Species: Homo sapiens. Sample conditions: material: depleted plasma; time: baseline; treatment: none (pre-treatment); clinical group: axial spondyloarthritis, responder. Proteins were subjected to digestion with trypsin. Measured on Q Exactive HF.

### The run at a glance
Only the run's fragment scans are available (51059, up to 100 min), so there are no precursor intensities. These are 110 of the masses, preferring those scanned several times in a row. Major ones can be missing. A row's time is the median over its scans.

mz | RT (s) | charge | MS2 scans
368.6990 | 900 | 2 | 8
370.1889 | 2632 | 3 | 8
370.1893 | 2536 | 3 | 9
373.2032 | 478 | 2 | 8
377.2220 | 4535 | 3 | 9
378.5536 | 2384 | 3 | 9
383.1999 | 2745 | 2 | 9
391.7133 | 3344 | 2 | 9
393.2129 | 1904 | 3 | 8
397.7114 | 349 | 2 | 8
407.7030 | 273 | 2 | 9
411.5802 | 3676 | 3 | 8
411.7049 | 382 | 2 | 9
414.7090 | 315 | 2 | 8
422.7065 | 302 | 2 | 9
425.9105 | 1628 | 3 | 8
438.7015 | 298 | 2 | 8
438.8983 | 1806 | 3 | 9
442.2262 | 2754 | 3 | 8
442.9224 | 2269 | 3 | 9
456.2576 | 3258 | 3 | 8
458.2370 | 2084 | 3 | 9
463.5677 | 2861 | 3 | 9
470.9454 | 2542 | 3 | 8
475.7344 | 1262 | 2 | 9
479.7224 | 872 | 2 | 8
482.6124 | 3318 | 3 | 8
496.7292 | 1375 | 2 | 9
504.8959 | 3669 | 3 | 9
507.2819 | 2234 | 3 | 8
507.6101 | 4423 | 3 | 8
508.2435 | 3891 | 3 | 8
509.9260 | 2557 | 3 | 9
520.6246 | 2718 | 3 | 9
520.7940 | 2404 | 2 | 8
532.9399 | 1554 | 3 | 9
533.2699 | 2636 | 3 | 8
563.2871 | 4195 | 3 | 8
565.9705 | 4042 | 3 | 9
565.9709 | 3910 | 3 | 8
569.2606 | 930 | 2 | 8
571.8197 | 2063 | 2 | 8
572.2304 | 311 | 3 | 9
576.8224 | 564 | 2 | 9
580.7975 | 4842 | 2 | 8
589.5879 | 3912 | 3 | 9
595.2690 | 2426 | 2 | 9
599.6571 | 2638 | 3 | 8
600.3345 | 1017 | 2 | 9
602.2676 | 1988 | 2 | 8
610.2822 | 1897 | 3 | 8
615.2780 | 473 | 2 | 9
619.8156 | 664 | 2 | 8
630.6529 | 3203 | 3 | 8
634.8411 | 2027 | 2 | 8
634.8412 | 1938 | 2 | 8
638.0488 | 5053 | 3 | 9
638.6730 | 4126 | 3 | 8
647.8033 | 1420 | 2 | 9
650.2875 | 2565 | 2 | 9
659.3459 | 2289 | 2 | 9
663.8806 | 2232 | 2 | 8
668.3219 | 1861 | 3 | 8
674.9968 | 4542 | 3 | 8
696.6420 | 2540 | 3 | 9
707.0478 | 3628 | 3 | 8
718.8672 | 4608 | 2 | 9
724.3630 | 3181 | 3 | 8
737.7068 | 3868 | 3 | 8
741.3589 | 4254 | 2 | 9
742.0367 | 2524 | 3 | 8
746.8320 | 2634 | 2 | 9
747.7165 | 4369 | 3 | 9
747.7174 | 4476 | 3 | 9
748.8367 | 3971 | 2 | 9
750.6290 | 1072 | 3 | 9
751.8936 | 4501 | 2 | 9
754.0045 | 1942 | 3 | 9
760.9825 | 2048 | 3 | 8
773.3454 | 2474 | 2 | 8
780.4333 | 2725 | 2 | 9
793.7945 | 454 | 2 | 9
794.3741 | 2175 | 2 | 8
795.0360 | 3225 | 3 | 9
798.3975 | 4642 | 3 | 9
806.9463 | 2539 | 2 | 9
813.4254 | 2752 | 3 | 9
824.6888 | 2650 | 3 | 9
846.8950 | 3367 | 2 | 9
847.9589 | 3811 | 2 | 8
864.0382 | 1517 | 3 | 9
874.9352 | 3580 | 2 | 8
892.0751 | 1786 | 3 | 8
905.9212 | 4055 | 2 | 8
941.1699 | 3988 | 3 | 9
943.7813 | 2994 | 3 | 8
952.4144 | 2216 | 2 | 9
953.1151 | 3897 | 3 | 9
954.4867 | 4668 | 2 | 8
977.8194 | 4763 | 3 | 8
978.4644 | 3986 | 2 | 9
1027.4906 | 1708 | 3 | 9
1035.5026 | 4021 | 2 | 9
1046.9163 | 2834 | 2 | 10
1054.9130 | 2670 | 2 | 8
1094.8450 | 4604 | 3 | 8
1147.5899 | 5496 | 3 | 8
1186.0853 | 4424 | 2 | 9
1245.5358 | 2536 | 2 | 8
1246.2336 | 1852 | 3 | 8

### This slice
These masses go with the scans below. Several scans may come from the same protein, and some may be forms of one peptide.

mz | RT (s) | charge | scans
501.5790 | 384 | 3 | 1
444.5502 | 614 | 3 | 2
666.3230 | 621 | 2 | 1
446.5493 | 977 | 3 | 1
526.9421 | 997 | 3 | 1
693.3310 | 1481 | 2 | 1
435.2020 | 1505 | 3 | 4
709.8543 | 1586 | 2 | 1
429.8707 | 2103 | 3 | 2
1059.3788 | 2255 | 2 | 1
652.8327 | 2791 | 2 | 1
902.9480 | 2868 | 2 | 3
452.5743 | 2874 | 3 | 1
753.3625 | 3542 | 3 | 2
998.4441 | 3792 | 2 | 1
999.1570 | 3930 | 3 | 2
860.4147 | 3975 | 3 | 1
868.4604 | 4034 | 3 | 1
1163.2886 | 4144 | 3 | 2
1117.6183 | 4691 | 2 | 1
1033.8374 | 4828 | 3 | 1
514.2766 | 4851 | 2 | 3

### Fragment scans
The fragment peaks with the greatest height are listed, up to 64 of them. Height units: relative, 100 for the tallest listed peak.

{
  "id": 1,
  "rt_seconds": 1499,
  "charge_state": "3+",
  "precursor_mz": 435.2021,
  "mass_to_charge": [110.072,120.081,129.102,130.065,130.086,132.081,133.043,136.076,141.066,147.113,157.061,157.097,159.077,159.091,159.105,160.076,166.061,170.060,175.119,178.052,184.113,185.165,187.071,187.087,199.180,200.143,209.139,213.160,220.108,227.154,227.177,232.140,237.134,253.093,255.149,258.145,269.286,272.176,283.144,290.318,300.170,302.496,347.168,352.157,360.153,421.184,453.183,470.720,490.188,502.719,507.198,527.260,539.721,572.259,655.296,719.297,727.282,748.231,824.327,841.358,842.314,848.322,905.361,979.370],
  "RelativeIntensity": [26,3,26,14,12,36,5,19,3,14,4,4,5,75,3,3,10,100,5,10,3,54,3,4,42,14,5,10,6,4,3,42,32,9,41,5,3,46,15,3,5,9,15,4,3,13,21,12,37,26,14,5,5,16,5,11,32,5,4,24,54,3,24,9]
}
Interpretation: WLVGEM[+15.9949]HC[+57.0215]QK
ID confidence: 99%
From: Complement component C7 (C7, P10643)
Peaks accounted for:
y1	147.113
y4	572.259
y5	719.297
y5(2+)	360.153
y7	905.361
y7(2+)	453.183
y8(2+)	502.719
b2	300.170
y1-18	129.102
y1-17	130.086
y2-17	258.145
y5-64	655.296
y7-64	841.358
y7-64(2+)	421.184
y8-64(2+)	470.720
a2	272.176
Imm-H	110.072
Imm-C(cam)	133.043
Imm-W	159.091

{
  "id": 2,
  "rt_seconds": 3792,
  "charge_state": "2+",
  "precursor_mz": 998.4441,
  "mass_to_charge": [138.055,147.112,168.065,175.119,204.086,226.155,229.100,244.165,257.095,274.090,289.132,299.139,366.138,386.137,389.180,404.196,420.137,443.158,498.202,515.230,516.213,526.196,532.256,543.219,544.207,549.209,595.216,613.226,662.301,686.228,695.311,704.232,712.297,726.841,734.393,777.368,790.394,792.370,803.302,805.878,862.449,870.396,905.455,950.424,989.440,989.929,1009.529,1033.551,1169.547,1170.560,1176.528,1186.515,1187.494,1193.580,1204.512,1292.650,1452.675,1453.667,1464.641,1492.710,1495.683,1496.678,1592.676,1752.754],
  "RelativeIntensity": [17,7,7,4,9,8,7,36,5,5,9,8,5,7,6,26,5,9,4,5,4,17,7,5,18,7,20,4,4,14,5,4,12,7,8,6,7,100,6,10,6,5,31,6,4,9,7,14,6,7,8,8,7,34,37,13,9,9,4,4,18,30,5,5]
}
Interpretation: C[+39.9949]IEGTC[+57.0215]VC[+57.0215]KLPYQC[+57.0215]PK
ID confidence: 75%
From: Complement factor I (CFI, P05156), if the peptide is right
Peaks accounted for:
y1	147.112
y2	244.165
y3	404.196
y4	532.256
y5	695.311
y6	792.370
y7	905.455
y8	1033.551
y9	1193.580
y10	1292.650
y11	1452.675
y11(2+)	726.841
y12(2+)	777.368
y13(2+)	805.878
y14(2+)	870.396
b2	257.095
b3	386.137
b4	443.158
b5	544.207
b6	704.232
b7	803.302
b10	1204.512
b12	1464.641
b13	1592.676
y2-18	226.155
y4-17	515.230
b5-18	526.196
b6-18	686.228
b10-18	1186.515
b10-17	1187.494
a2	229.100
a5	516.213
prec-18(2+)	989.440
prec-17(2+)	989.929
internal-C[+57.0215]K	289.132
internal-PYQ	389.180
internal-C[+57.0215]VC[+57.0215]	420.137
internal-PYQC[+57.0215]	549.209
y11 13C	1453.667

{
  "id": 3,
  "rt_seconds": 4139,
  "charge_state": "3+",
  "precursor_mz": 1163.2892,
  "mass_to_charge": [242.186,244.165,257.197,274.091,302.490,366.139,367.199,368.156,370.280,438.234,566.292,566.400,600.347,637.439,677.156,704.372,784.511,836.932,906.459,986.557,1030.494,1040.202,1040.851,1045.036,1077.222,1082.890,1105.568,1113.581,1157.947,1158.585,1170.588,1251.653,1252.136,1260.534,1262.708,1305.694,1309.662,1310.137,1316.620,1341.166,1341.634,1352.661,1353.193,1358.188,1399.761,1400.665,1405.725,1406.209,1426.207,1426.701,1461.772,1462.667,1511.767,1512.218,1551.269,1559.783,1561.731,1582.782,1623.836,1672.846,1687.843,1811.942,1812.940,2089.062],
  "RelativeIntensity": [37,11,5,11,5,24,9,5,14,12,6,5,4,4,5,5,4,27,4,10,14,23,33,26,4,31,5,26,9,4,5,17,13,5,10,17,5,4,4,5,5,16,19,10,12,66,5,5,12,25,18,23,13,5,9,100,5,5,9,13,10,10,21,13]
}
Interpretation: LKKPVAFSDYIHPVC[+57.0215]LPDRETAASLLQAGYK
ID confidence: 90%
From: Prothrombin (F2, P00734)
Peaks accounted for:
y3	367.199
y4	438.234
y5	566.292
y12	1251.653
y13(2+)	704.372
y19	2089.062
y19(2+)	1045.036
y20(2+)	1113.581
y24(2+)	1352.661
y25(2+)	1426.207
y28(2+)	1559.783
y29(2+)	1623.836
y29(3+)	1082.890
b2	242.186
b3	370.280
b5	566.400
b6	637.439
b7	784.511
b9	986.557
b11	1262.708
b12	1399.761
b26(2+)	1461.772
y11-17	1105.568
y28-17(2+)	1551.269
internal-KK	257.197
y25(2+) 13C	1426.701

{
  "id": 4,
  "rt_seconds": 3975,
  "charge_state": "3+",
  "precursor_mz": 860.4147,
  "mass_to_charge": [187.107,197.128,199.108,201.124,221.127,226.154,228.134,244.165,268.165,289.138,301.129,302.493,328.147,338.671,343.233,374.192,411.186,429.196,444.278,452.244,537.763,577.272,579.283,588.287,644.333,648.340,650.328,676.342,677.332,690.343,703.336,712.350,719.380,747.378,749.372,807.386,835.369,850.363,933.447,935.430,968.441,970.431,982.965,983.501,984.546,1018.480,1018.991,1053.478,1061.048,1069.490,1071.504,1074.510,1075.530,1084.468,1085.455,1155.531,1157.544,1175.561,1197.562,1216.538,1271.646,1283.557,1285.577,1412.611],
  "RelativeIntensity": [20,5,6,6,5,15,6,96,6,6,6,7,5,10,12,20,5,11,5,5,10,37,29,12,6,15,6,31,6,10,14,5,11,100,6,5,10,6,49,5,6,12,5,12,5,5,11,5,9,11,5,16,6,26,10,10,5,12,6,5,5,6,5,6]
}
Interpretation: not identified

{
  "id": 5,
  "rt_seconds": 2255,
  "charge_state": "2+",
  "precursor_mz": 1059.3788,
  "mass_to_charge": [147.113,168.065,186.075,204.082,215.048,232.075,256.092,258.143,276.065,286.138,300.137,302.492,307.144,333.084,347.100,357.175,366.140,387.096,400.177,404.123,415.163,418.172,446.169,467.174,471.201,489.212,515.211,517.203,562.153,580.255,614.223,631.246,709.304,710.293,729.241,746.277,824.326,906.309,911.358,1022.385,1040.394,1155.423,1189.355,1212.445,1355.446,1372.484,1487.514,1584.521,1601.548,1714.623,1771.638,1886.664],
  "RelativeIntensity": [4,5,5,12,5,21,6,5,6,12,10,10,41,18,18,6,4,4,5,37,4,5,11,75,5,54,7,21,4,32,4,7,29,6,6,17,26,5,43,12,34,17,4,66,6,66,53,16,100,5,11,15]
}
Interpretation: AC[+57.0215]DGINDC[+57.0215]GDQ[+0.9840]SDELC[+57.0215]C[+57.0215]K
ID confidence: 99%
From: Complement factor I (CFI, P05156)
Peaks accounted for:
y1	147.113
y2	307.144
y3	467.174
y4	580.255
y5	709.304
y6	824.326
y7	911.358
y8	1040.394
y9	1155.423
y10	1212.445
y11	1372.484
y12	1487.514
y13	1601.548
y14	1714.623
y15	1771.638
y16	1886.664
b2	232.075
b3	347.100
b4	404.123
b5	517.203
b6	631.246
b7	746.277
b8	906.309
y8-18	1022.385
y11-17	1355.446
y13-17	1584.521
b6-17	614.223
b7-17	729.241
a2	204.082
a5	489.212
internal-C[+57.0215]D	276.065
internal-DGI	286.138
internal-C[+57.0215]DG	333.084
internal-C[+57.0215]DGI	446.169

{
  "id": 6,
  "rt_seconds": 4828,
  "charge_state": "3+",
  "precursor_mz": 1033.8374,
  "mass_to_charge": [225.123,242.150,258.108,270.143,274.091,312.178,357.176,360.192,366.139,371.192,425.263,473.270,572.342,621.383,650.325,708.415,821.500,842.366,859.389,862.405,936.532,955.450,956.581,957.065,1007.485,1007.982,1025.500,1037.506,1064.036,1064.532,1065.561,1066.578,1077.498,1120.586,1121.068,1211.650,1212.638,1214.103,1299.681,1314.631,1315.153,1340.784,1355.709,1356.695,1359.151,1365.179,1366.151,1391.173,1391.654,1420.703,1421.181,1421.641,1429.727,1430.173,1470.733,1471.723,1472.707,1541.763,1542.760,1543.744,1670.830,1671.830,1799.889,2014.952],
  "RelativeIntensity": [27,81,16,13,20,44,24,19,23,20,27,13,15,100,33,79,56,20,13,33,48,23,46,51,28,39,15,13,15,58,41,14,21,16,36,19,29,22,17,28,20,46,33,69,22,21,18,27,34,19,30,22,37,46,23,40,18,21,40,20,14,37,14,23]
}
Interpretation: LQETSNWLLSQQ[+0.9840]QADGSFQ[+0.9840]DLSPVIHR
ID confidence: 45%
Could also be: LQETSNWLLSQ[+0.9840]QQADGSFQ[+0.9840]DLSPVIHR [40%]; LQETSNWLLSQQQ[+0.9840]ADGSFQ[+0.9840]DLSPVIHR [10%]
The fragments leave the site open.
From: Complement C4-B (C4B, P0C0L5)
Peaks accounted for (best match):
y2	312.178
y3	425.263
y5	621.383
y6	708.415
y7	821.500
y8	936.532
y9	1065.561
y10	1212.638
y11	1299.681
y12	1356.695
y13	1471.723
y14	1542.760
y15	1670.830
y16	1799.889
y18	2014.952
y18(2+)	1007.982
y19(2+)	1064.532
y20(2+)	1121.068
y21(2+)	1214.103
y23(2+)	1314.631
y24(2+)	1365.179
b2	242.150
b3	371.192
b7	859.389
y25-18(2+)	1420.703
y25-17(2+)	1421.181
b2-17	225.123
b7-17	842.366
b8-17	955.450
internal-QE	258.108

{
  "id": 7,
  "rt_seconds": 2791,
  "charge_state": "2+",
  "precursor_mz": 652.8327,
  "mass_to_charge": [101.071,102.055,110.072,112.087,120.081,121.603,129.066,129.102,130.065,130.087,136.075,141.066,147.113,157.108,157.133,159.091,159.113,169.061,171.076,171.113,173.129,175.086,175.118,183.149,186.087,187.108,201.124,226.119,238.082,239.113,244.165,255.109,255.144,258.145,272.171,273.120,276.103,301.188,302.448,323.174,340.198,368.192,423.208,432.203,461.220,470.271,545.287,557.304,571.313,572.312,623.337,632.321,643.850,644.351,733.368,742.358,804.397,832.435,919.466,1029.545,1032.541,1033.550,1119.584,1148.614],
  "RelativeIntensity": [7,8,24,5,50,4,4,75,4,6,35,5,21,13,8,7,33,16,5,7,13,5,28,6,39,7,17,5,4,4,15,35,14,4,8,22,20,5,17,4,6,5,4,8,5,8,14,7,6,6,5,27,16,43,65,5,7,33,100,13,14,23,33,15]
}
Interpretation: GQSISVTSIRPC[+57.0215]
ID confidence: 99%
From: Complement component C7 (C7, P10643)
Peaks accounted for:
y2	276.103
y3	432.203
y4	545.287
y5	632.321
y6	733.368
y7	832.435
y8	919.466
y10	1119.584
b2	186.087
b3	273.120
b2-17	169.061
b3-18	255.109
b4-18	368.192
internal-SV-28	159.113
internal-SI-28	173.129
internal-SV	187.108
internal-SI	201.124
Imm-Q	101.071
Imm-R-17	112.087

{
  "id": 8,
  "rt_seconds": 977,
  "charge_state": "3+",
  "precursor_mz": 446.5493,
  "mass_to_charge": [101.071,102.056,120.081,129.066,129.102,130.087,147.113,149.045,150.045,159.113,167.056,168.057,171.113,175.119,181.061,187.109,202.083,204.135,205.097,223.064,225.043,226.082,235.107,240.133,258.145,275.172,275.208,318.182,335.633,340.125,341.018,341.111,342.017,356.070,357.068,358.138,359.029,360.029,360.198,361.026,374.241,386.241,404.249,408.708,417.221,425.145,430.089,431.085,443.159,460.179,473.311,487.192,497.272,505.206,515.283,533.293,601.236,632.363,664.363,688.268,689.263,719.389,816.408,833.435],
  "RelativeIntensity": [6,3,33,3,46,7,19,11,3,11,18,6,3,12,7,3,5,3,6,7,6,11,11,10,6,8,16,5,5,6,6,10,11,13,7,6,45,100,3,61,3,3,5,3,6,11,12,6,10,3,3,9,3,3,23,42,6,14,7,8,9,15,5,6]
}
Interpretation: QNDFNSVEEKK
ID confidence: 99%
From: Complement component C7 (C7, P10643)
Peaks accounted for:
y1	147.113
y2	275.208
y3	404.249
y4	533.293
y5	632.363
y6	719.389
y6(2+)	360.198
y7	833.435
y7(2+)	417.221
b3	358.138
b4	505.206
y1-18	129.102
y1-17	130.087
y3-18	386.241
y4-18	515.283
y4-18(2+)	258.145
y7-17	816.408
y7-17(2+)	408.708
b2-17	226.082
b3-18	340.125
b3-17	341.111
b4-18	487.192
b5-18	601.236
b6-18	688.268
b6-17	689.263
a1	101.071
Imm-E	102.056
Imm-F	120.081

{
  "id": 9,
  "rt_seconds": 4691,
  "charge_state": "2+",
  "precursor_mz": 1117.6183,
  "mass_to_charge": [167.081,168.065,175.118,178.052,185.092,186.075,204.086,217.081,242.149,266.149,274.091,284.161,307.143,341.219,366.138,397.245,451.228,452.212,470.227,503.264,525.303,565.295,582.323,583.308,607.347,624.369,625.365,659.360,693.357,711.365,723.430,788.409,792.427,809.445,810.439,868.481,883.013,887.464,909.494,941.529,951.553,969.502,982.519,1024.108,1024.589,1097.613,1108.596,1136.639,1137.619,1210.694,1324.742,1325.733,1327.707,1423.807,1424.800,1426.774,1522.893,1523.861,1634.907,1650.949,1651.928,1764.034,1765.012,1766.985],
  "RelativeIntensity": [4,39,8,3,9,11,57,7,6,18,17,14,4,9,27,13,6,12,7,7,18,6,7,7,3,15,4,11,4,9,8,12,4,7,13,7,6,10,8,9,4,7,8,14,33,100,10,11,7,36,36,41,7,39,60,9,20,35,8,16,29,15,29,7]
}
Interpretation: GQ[+0.9840]PSVLQVVN[+0.9840]LPIVERPVC[+57.0215]K
ID confidence: 98%
From: Prothrombin (F2, P00734)
Peaks accounted for:
y2	307.143
y4	503.264
y5	659.360
y6	788.409
y7	887.464
y9	1097.613
y10	1210.694
y11	1325.733
y12	1424.800
y13	1523.861
y14	1651.928
y15	1765.012
y15(2+)	883.013
y18(2+)	1024.589
b5	470.227
b6	583.308
b7	711.365
b8	810.439
b9	909.494
b11	1137.619
y14-17	1634.907
b5-18	452.212
b6-18	565.295
b7-18	693.357
b8-18	792.427
prec-18(2+)	1108.596
internal-PS-18	167.081
internal-PS	185.092
internal-LQ	242.149
internal-PSV-18	266.149
internal-PSV	284.161
internal-VLQ	341.219
internal-PSVL	397.245
internal-PSVLQ	525.303
internal-PSVLQV	624.369

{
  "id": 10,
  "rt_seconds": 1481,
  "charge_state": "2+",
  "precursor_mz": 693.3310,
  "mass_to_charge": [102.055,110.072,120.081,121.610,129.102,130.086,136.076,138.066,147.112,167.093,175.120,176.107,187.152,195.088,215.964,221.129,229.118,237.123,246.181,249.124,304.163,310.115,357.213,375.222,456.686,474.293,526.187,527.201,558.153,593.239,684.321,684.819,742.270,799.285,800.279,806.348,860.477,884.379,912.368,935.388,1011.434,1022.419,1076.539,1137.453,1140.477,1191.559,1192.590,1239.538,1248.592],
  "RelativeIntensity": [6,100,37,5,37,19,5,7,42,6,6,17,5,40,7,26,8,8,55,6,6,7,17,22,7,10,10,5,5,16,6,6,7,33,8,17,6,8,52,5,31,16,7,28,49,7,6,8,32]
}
Interpretation: HGN[+0.9840]TDSEGIVEVK
ID confidence: 99%
From: Complement factor I (CFI, P05156)
Peaks accounted for:
y1	147.112
y2	246.181
y3	375.222
y4	474.293
y8	860.477
y10	1076.539
y11	1191.559
y12	1248.592
b2	195.088
b3	310.115
b5	526.187
b7	742.270
b8	799.285
b9	912.368
b9(2+)	456.686
b10	1011.434
b11	1140.477
b12	1239.538
y1-18	129.102
y1-17	130.086
y3-18	357.213
a2	167.093
prec-18(2+)	684.321
prec-17(2+)	684.819
internal-VE	229.118
Imm-E	102.055
Imm-H	110.072

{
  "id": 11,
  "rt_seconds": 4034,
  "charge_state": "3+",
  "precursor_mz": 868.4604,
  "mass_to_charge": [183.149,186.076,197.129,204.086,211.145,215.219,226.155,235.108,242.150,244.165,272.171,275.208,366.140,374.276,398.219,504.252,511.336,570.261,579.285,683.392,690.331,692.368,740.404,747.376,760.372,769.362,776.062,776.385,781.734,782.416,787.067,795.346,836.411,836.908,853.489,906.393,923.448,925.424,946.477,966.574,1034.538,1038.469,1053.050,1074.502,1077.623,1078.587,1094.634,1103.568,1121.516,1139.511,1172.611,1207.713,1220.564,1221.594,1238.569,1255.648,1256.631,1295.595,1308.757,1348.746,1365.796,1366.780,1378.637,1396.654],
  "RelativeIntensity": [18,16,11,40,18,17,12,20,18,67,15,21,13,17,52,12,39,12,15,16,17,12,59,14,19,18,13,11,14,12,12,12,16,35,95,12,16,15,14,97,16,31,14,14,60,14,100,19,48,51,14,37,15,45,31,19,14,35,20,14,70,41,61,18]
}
Interpretation: LFHTNFYDTVGTIQLINDHVKK
ID confidence: 99%
From: Kallistatin (SERPINA4, P29622)
Peaks accounted for:
y2	275.208
y3	374.276
y4	511.336
y6	740.404
y7	853.489
y8	966.574
y9	1094.634
y10	1207.713
y11	1308.757
y12	1365.796
y12(2+)	683.392
y18(2+)	1053.050
y19(2+)	1103.568
b3	398.219
b6	760.372
b7	923.448
b8	1038.469
b9	1139.511
b9(2+)	570.261
b10	1238.569
b11	1295.595
b12	1396.654
y12-17	1348.746
b9-18	1121.516
b10-18	1220.564
b12-18	1378.637
internal-IQ	242.150

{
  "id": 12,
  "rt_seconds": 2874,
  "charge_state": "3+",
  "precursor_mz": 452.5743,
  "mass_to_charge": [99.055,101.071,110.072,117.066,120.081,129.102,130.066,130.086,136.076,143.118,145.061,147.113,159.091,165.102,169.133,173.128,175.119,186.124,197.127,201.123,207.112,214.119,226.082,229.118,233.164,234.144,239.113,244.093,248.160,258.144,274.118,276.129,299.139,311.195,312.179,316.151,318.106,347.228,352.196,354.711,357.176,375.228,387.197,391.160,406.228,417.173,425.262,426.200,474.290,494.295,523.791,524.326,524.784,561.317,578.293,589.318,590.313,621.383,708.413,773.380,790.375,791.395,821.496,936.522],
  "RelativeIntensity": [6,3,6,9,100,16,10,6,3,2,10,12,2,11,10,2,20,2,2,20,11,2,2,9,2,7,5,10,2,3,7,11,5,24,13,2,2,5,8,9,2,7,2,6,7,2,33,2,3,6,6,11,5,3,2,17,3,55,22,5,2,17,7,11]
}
Interpretation: GSFQDLSPVIHR
ID confidence: 99%
From: Complement C4-B (C4B, P0C0L5)
Peaks accounted for:
y1	175.119
y2	312.179
y3	425.262
y4	524.326
y5	621.383
y5(2+)	311.195
y6	708.413
y6(2+)	354.711
y7	821.496
y8	936.522
b2	145.061
y9-18(2+)	523.791
b3-18	274.118
a2	117.066
internal-PV-28	169.133
internal-LS-28	173.128
internal-PV	197.127
internal-LS	201.123
internal-DL	229.118
internal-QD	244.093
internal-DLS	316.151
internal-QDL	357.176
internal-FQD	391.160
Imm-Q	101.071
Imm-H	110.072
Imm-F	120.081

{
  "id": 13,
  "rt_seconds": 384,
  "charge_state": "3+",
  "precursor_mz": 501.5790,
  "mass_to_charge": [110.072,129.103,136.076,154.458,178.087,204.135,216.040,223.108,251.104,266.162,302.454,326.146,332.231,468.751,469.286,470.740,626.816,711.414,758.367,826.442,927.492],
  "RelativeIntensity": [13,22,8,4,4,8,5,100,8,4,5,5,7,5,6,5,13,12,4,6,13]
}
Interpretation: SYTSHTN[+0.9840]EIHKGK
ID confidence: 98%
From: Complement component C7 (C7, P10643)
Peaks accounted for:
y2	204.135
y3	332.231
y4	469.286
y6	711.414
y7	826.442
y8	927.492
y11(2+)	626.816
b2	251.104
y1-18	129.103
a2	223.108
internal-HK	266.162
internal-TSH	326.146
Imm-H	110.072
Imm-Y	136.076

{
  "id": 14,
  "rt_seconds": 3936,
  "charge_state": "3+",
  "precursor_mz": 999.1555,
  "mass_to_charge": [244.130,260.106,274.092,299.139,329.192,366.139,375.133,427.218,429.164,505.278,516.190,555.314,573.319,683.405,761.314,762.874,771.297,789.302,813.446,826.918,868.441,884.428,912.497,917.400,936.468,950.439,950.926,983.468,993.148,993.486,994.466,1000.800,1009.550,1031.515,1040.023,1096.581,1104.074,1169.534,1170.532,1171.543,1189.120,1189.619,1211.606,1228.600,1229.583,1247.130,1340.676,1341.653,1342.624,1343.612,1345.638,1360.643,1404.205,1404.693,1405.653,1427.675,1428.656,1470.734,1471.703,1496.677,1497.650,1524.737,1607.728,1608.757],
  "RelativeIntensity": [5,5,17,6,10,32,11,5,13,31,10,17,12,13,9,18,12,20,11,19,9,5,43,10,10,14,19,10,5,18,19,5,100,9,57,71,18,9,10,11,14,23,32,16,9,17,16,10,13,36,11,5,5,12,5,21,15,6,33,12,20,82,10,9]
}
Interpretation: not identified

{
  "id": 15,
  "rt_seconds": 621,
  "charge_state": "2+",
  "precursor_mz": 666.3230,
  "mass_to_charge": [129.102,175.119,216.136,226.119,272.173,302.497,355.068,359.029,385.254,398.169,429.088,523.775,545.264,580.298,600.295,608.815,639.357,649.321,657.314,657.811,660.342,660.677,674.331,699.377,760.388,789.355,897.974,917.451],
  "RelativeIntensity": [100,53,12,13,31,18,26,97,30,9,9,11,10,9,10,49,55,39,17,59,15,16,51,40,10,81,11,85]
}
Interpretation: DGNKKDC[+57.0215]ELPR
ID confidence: 99%
From: Complement factor I (CFI, P05156)
Peaks accounted for:
y1	175.119
y2	272.173
y3	385.254
y5	674.331
y6	789.355
y7	917.451
y9(2+)	580.298
y10(2+)	608.815
y10-17(2+)	600.295
b4-17	398.169
prec-18(2+)	657.314
prec-17(2+)	657.811

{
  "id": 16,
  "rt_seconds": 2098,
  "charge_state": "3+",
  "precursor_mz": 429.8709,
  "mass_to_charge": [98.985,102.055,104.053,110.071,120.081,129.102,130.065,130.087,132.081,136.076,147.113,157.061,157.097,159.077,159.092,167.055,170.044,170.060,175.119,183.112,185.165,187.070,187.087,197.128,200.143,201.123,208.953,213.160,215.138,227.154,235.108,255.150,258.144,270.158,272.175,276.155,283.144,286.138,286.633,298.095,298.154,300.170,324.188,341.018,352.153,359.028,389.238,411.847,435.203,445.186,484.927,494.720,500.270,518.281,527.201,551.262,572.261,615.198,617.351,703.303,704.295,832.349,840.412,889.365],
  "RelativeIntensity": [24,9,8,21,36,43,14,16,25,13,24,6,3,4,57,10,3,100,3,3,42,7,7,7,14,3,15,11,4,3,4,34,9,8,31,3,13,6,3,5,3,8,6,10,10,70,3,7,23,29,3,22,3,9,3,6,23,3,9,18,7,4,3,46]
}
Compared with scan 1, the neutral mass is about 15.99 Da lighter. The peaks in common include that scan's b2, y1 and y4. Moved by the same mass, divided by the ion's charge: scan 1's y5 to 703.303, y5(2+) to 352.153, y7 to 889.365, y7(2+) to 445.186, y8(2+) to 494.720.
Interpretation: WLVGEMHC[+57.0215]QK
ID confidence: 99%
From: Complement component C7 (C7, P10643)
Peaks accounted for:
y1	147.113
y3	435.203
y4	572.261
y4(2+)	286.633
y5	703.303
y5(2+)	352.153
y6	832.349
y7	889.365
y7(2+)	445.186
y8(2+)	494.720
y9(2+)	551.262
b2	300.170
y1-18	129.102
y1-17	130.087
y2-17	258.144
a2	272.175
internal-VGE	286.138
Imm-E	102.055
Imm-M	104.053
Imm-H	110.071
Imm-W	159.092

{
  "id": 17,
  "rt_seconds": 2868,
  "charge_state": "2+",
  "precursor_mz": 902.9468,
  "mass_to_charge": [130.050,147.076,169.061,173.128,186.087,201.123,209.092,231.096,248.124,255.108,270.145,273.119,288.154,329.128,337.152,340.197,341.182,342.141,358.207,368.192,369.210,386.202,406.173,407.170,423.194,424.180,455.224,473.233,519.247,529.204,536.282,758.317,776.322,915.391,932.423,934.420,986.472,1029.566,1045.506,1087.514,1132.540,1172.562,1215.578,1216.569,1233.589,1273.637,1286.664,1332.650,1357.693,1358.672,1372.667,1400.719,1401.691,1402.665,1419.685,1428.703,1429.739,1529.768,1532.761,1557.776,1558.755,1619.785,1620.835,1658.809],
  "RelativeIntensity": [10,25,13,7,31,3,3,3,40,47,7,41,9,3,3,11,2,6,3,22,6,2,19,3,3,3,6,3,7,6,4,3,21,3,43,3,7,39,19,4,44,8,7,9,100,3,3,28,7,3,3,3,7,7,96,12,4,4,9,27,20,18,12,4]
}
Against scan 7, this peptide measures about 500.23 Da heavier. The peaks in common include that scan's b2 and b3. Shifted by that mass: that scan's y2 to 776.322 (y7 here), y3 to 932.423 (y8 here), y4 to 1045.506 (y9 here), y5 to 1132.540 (y10 here), y6 to 1233.589 (y11 here).
Interpretation: GQSISVTSIRPC[+57.0215]AAETQ
ID confidence: 99%
From: Complement component C7 (C7, P10643)
Peaks accounted for:
y1	147.076
y2	248.124
y7	776.322
y8	932.423
y9	1045.506
y10	1132.540
y11	1233.589
y12	1332.650
y13	1419.685
y14	1532.761
y15	1619.785
b2	186.087
b3	273.119
b4	386.202
b5	473.233
b10	1029.566
b13	1357.693
b15	1557.776
b16	1658.809
y1-17	130.050
y2-17	231.096
y7-18	758.317
y8-17	915.391
y11-18	1215.578
y11-17	1216.569
y13-18	1401.691
y13-17	1402.665
b2-17	169.061
b3-18	255.108
b4-18	368.192
b5-18	455.224
a4	358.207
a15	1529.768
internal-SI-28	173.128
internal-SI	201.123
internal-SIS-18	270.145
internal-SIS	288.154
internal-PC[+57.0215]A	329.128
internal-PC[+57.0215]AAE	529.204

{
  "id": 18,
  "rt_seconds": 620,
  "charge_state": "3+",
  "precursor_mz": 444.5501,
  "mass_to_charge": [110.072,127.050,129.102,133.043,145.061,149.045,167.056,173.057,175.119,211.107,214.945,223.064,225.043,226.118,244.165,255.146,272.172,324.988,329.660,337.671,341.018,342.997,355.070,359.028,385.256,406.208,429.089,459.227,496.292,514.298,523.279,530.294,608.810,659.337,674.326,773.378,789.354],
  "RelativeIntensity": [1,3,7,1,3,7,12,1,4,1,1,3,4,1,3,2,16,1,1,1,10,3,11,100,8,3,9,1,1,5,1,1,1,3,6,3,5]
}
Same neutral mass as scan 15, at another charge and at about the same time. Recurring here: that scan's y1, y2, y3, y5, y6 and y10(2+).
Interpretation: DGNKKDC[+57.0215]ELPR
ID confidence: 99%
From: Complement factor I (CFI, P05156)
Peaks accounted for:
y1	175.119
y2	272.172
y3	385.256
y4	514.298
y5	674.326
y5(2+)	337.671
y6	789.354
y7(2+)	459.227
y8(2+)	523.279
y10(2+)	608.810
y10(3+)	406.208
b2	173.057
b6(2+)	329.660
y2-17	255.146
y4-18	496.292
a2	145.061
Imm-C(cam)	133.043

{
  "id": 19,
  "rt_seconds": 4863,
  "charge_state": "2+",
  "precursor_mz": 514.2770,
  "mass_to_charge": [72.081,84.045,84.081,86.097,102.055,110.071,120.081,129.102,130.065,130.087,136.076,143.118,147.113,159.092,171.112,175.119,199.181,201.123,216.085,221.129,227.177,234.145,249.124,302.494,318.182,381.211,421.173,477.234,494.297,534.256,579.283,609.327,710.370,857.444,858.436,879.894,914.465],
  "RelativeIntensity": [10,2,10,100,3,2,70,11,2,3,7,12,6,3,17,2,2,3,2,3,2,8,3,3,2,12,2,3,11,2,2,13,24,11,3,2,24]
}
Interpretation: LGFTDLFSK
ID confidence: 99%
From: Kallistatin (SERPINA4, P29622)
Peaks accounted for:
y1	147.113
y2	234.145
y3	381.211
y4	494.297
y5	609.327
y6	710.370
y7	857.444
y8	914.465
b2	171.112
b3	318.182
b5	534.256
y1-18	129.102
y1-17	130.087
a2	143.118
internal-FT-28	221.129
internal-FT	249.124
internal-GFTD	421.173
internal-FTDL	477.234
Imm-K-17	84.081
Imm-L/I	86.097
Imm-F	120.081

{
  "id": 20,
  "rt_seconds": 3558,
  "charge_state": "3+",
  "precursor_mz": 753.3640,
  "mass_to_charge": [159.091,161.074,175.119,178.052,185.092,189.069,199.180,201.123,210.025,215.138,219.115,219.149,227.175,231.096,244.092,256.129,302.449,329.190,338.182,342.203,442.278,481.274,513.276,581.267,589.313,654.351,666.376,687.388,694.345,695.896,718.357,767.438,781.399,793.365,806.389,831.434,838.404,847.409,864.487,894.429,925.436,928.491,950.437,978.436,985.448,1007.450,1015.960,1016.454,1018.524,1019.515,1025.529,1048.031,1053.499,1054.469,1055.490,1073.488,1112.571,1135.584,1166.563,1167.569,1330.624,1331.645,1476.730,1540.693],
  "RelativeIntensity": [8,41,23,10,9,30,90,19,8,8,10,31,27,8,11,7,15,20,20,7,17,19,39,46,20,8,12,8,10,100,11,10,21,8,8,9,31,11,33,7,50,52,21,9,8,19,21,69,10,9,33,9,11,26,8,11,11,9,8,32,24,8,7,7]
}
Interpretation: LIDQYGTHYLQ[+0.9840]SGSLGGEYR
ID confidence: 95%
From: Complement component C7 (C7, P10643)
Peaks accounted for:
y1	175.119
y2	338.182
y5	581.267
y6	694.345
y8	838.404
y9	925.436
y10	1054.469
y11	1167.569
y12	1330.624
y18(2+)	1016.454
b2	227.175
b3	342.203
y18-18(2+)	1007.450
a2	199.180
internal-SL	201.123
internal-DQ	244.092

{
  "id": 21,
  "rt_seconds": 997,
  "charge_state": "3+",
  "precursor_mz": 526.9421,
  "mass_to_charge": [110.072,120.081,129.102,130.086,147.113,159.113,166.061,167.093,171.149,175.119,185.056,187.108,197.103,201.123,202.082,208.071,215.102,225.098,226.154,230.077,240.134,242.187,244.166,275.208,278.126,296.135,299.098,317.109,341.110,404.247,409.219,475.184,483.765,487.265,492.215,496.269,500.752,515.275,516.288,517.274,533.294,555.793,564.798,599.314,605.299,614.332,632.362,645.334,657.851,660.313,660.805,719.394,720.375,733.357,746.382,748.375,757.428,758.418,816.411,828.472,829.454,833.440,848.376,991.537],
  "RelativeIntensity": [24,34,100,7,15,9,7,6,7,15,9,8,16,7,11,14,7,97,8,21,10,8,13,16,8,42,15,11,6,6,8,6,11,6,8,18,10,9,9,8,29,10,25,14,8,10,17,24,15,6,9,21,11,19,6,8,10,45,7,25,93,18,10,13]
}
Compared with scan 8, this peptide measures about 241.18 Da heavier. The peaks in common include scan 8's y1, y2, y3, y4, y5, y6 and y7. Shifted by that mass: that scan's b3 to 599.314 (b5 here), b4 to 746.382 (b6 here).
Interpretation: LKQNDFNSVEEKK
ID confidence: 99%
From: Complement component C7 (C7, P10643)
Peaks accounted for:
y1	147.113
y2	275.208
y3	404.247
y4	533.294
y5	632.362
y6	719.394
y7	833.440
b2	242.187
b5	599.314
b6	746.382
y1-18	129.102
y1-17	130.086
y7-17	816.411
y11-18(2+)	660.313
y11-17(2+)	660.805
Imm-F	120.081

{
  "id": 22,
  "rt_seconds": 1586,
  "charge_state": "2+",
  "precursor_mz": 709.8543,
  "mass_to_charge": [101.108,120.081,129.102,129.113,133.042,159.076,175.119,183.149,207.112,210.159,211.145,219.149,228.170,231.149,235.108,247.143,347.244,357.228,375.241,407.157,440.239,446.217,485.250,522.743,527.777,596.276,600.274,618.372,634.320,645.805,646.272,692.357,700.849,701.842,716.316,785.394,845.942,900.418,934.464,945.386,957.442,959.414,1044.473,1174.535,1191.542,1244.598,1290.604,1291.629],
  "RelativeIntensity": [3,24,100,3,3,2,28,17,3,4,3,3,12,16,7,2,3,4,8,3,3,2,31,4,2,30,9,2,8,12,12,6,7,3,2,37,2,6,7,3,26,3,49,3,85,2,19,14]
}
Interpretation: KVFSGDGKDFYR
ID confidence: 99%
From: Complement component C7 (C7, P10643)
Peaks accounted for:
y1	175.119
y3	485.250
y4	600.274
y6	785.394
y7	900.418
y8	957.442
y9	1044.473
y9(2+)	522.743
y10	1191.542
y10(2+)	596.276
y11	1290.604
y11(2+)	645.805
b2	228.170
b3	375.241
b6	634.320
b9	934.464
b11	1244.598
b2-18	210.159
b2-17	211.145
b3-18	357.228
a1	101.108
a3	347.244
prec-18(2+)	700.849
internal-FS-28	207.112
internal-VF-28	219.149
internal-FS	235.108
internal-VF	247.143
internal-FSGD	407.157
Imm-F	120.081
Imm-R	129.113

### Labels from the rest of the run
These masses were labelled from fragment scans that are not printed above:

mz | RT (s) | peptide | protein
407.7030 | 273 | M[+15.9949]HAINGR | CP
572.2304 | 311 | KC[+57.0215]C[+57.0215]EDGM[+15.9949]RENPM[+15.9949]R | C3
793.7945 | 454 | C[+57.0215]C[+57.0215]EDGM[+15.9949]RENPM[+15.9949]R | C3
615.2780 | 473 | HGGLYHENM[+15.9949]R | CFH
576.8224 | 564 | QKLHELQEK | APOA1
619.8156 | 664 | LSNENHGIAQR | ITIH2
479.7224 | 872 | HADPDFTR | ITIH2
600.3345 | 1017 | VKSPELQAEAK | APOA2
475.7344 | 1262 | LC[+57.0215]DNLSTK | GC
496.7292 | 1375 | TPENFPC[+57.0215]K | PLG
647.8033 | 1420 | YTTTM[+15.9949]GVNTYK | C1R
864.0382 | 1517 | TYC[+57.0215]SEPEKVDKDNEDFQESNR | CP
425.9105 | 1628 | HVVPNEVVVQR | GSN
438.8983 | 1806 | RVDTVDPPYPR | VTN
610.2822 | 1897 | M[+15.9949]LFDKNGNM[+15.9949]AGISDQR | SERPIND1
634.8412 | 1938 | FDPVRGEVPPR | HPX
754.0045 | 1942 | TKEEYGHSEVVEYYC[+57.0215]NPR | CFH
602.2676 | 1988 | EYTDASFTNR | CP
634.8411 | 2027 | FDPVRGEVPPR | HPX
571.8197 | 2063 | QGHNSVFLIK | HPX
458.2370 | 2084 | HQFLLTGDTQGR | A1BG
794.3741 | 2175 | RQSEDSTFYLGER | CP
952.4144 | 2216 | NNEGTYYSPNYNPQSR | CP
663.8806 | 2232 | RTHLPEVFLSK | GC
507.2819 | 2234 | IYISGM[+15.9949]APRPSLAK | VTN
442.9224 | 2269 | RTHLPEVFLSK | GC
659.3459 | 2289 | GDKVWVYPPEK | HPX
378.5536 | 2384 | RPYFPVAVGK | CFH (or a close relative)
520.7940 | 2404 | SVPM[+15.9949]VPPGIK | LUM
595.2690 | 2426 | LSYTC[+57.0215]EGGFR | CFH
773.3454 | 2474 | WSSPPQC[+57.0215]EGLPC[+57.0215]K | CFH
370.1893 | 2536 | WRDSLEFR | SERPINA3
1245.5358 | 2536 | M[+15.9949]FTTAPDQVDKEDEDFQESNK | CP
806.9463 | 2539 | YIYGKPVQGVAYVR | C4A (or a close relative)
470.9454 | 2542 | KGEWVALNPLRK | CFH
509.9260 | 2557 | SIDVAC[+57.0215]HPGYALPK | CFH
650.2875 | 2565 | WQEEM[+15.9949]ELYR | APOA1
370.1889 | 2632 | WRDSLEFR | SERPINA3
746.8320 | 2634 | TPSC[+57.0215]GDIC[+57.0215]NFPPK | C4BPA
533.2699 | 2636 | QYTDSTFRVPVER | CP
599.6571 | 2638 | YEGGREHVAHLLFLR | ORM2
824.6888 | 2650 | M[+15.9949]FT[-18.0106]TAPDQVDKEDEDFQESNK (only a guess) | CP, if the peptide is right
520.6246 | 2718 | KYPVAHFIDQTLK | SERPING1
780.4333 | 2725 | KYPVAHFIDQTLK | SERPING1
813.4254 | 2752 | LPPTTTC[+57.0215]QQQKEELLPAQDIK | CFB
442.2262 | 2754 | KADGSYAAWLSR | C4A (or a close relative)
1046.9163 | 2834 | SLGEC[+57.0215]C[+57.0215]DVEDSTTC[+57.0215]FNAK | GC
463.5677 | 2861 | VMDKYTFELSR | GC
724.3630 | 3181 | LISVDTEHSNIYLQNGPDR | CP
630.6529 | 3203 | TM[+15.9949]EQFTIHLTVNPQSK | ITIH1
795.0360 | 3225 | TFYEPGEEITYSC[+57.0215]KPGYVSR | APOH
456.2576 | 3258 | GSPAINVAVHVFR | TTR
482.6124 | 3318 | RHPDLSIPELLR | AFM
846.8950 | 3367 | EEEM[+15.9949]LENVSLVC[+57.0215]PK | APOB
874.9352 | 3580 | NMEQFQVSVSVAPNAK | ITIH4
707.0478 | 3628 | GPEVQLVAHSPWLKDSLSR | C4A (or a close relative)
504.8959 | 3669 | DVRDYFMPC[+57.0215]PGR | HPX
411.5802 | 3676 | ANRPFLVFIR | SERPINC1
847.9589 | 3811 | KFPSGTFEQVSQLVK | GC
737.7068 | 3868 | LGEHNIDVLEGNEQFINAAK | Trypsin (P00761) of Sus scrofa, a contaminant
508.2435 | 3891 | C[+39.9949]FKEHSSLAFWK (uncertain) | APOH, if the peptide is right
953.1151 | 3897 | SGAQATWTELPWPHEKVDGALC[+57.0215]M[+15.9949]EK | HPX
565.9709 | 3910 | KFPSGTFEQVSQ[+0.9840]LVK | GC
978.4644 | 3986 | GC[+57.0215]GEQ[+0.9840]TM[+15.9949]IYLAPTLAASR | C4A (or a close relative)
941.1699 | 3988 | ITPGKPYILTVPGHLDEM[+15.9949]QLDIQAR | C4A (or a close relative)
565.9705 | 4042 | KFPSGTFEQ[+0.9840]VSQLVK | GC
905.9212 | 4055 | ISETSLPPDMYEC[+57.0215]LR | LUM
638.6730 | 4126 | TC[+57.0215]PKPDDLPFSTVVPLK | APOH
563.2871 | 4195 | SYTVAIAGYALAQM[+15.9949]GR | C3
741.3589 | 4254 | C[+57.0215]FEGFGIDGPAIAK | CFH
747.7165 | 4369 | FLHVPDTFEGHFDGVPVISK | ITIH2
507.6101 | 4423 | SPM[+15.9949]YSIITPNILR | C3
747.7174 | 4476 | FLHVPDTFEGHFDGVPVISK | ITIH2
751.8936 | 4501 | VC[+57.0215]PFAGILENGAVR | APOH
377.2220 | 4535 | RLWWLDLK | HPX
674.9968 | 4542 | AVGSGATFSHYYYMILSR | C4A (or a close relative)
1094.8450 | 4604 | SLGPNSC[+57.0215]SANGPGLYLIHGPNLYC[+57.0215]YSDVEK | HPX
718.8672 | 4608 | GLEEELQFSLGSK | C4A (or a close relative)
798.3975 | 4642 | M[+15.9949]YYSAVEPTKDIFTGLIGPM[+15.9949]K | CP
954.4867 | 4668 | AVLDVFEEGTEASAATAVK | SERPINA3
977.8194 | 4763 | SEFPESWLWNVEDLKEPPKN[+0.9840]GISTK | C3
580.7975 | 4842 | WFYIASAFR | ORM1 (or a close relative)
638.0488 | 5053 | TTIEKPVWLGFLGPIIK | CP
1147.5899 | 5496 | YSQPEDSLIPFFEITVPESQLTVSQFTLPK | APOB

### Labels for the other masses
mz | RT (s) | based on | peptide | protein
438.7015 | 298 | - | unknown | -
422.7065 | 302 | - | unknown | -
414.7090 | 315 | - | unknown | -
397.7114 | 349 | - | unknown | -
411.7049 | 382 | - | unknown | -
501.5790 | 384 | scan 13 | SYTSHTN[+0.9840]EIHKGK | C7
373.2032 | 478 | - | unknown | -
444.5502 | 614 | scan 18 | DGNKKDC[+57.0215]ELPR | CFI
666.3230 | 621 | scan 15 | DGNKKDC[+57.0215]ELPR | CFI
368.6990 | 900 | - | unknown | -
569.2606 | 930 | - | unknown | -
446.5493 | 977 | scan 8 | QNDFNSVEEKK | C7
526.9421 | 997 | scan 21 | LKQNDFNSVEEKK | C7
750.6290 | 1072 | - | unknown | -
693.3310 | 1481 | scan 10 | HGN[+0.9840]TDSEGIVEVK | CFI
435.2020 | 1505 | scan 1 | WLVGEM[+15.9949]HC[+57.0215]QK | C7
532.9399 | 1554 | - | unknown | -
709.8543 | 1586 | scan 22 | KVFSGDGKDFYR | C7
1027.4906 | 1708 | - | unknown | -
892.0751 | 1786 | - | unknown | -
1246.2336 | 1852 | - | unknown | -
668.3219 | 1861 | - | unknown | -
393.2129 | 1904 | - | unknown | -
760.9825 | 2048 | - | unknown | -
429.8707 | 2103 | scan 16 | WLVGEMHC[+57.0215]QK | C7
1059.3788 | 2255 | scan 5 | AC[+57.0215]DGINDC[+57.0215]GDQ[+0.9840]SDELC[+57.0215]C[+57.0215]K | CFI
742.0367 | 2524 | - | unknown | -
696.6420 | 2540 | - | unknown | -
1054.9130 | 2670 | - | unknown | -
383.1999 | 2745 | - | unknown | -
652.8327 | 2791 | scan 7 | GQSISVTSIRPC[+57.0215] | C7
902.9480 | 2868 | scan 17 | GQSISVTSIRPC[+57.0215]AAETQ | C7
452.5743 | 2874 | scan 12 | GSFQDLSPVIHR | C4B
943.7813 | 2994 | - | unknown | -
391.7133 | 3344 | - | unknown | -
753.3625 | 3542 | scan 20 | LIDQYGTHYLQ[+0.9840]SGSLGGEYR | C7
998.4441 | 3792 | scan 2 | C[+39.9949]IEGTC[+57.0215]VC[+57.0215]KLPYQC[+57.0215]PK (uncertain) | CFI, if the peptide is right
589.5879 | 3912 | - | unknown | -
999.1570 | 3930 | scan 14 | unknown | -
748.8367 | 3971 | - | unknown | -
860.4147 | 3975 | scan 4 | unknown | -
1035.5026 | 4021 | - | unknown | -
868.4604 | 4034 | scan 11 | LFHTNFYDTVGTIQLINDHVKK | SERPINA4
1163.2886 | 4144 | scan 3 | LKKPVAFSDYIHPVC[+57.0215]LPDRETAASLLQAGYK | F2
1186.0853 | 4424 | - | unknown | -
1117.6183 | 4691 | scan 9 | GQ[+0.9840]PSVLQVVN[+0.9840]LPIVERPVC[+57.0215]K | F2
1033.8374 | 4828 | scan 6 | LQETSNWLLSQQ[+0.9840]QADGSFQ[+0.9840]DLSPVIHR (site uncertain) | C4B
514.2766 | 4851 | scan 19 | LGFTDLFSK | SERPINA4

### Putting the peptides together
- Scans 1, 7, 8, 13, 16, 17, 20, 21 and 22: 8 peptides of Complement component C7 (C7, P10643). These scans cover residues 167-178, 234-246, 295-314, 324-336, 619-628 and 827-843 of its 843 residues.
- Scans 3 and 9: 2 peptides of Prothrombin (F2, P00734). These scans cover residues 468-498 and 518-537 of its 622 residues.
- Scans 5, 10, 15 and 18: 3 peptides of Complement factor I (CFI, P05156). These scans cover residues 118-130, 240-257 and 438-448 of its 583 residues. Scan 2 may belong here too.
- Scans 6 and 12: 2 peptides of Complement C4-B (C4B, P0C0L5). These scans cover residues 1100-1126 of its 1744 residues.
- Scans 11 and 19: 2 peptides of Kallistatin (SERPINA4, P29622). These scans cover residues 167-188 and 336-344 of its 427 residues.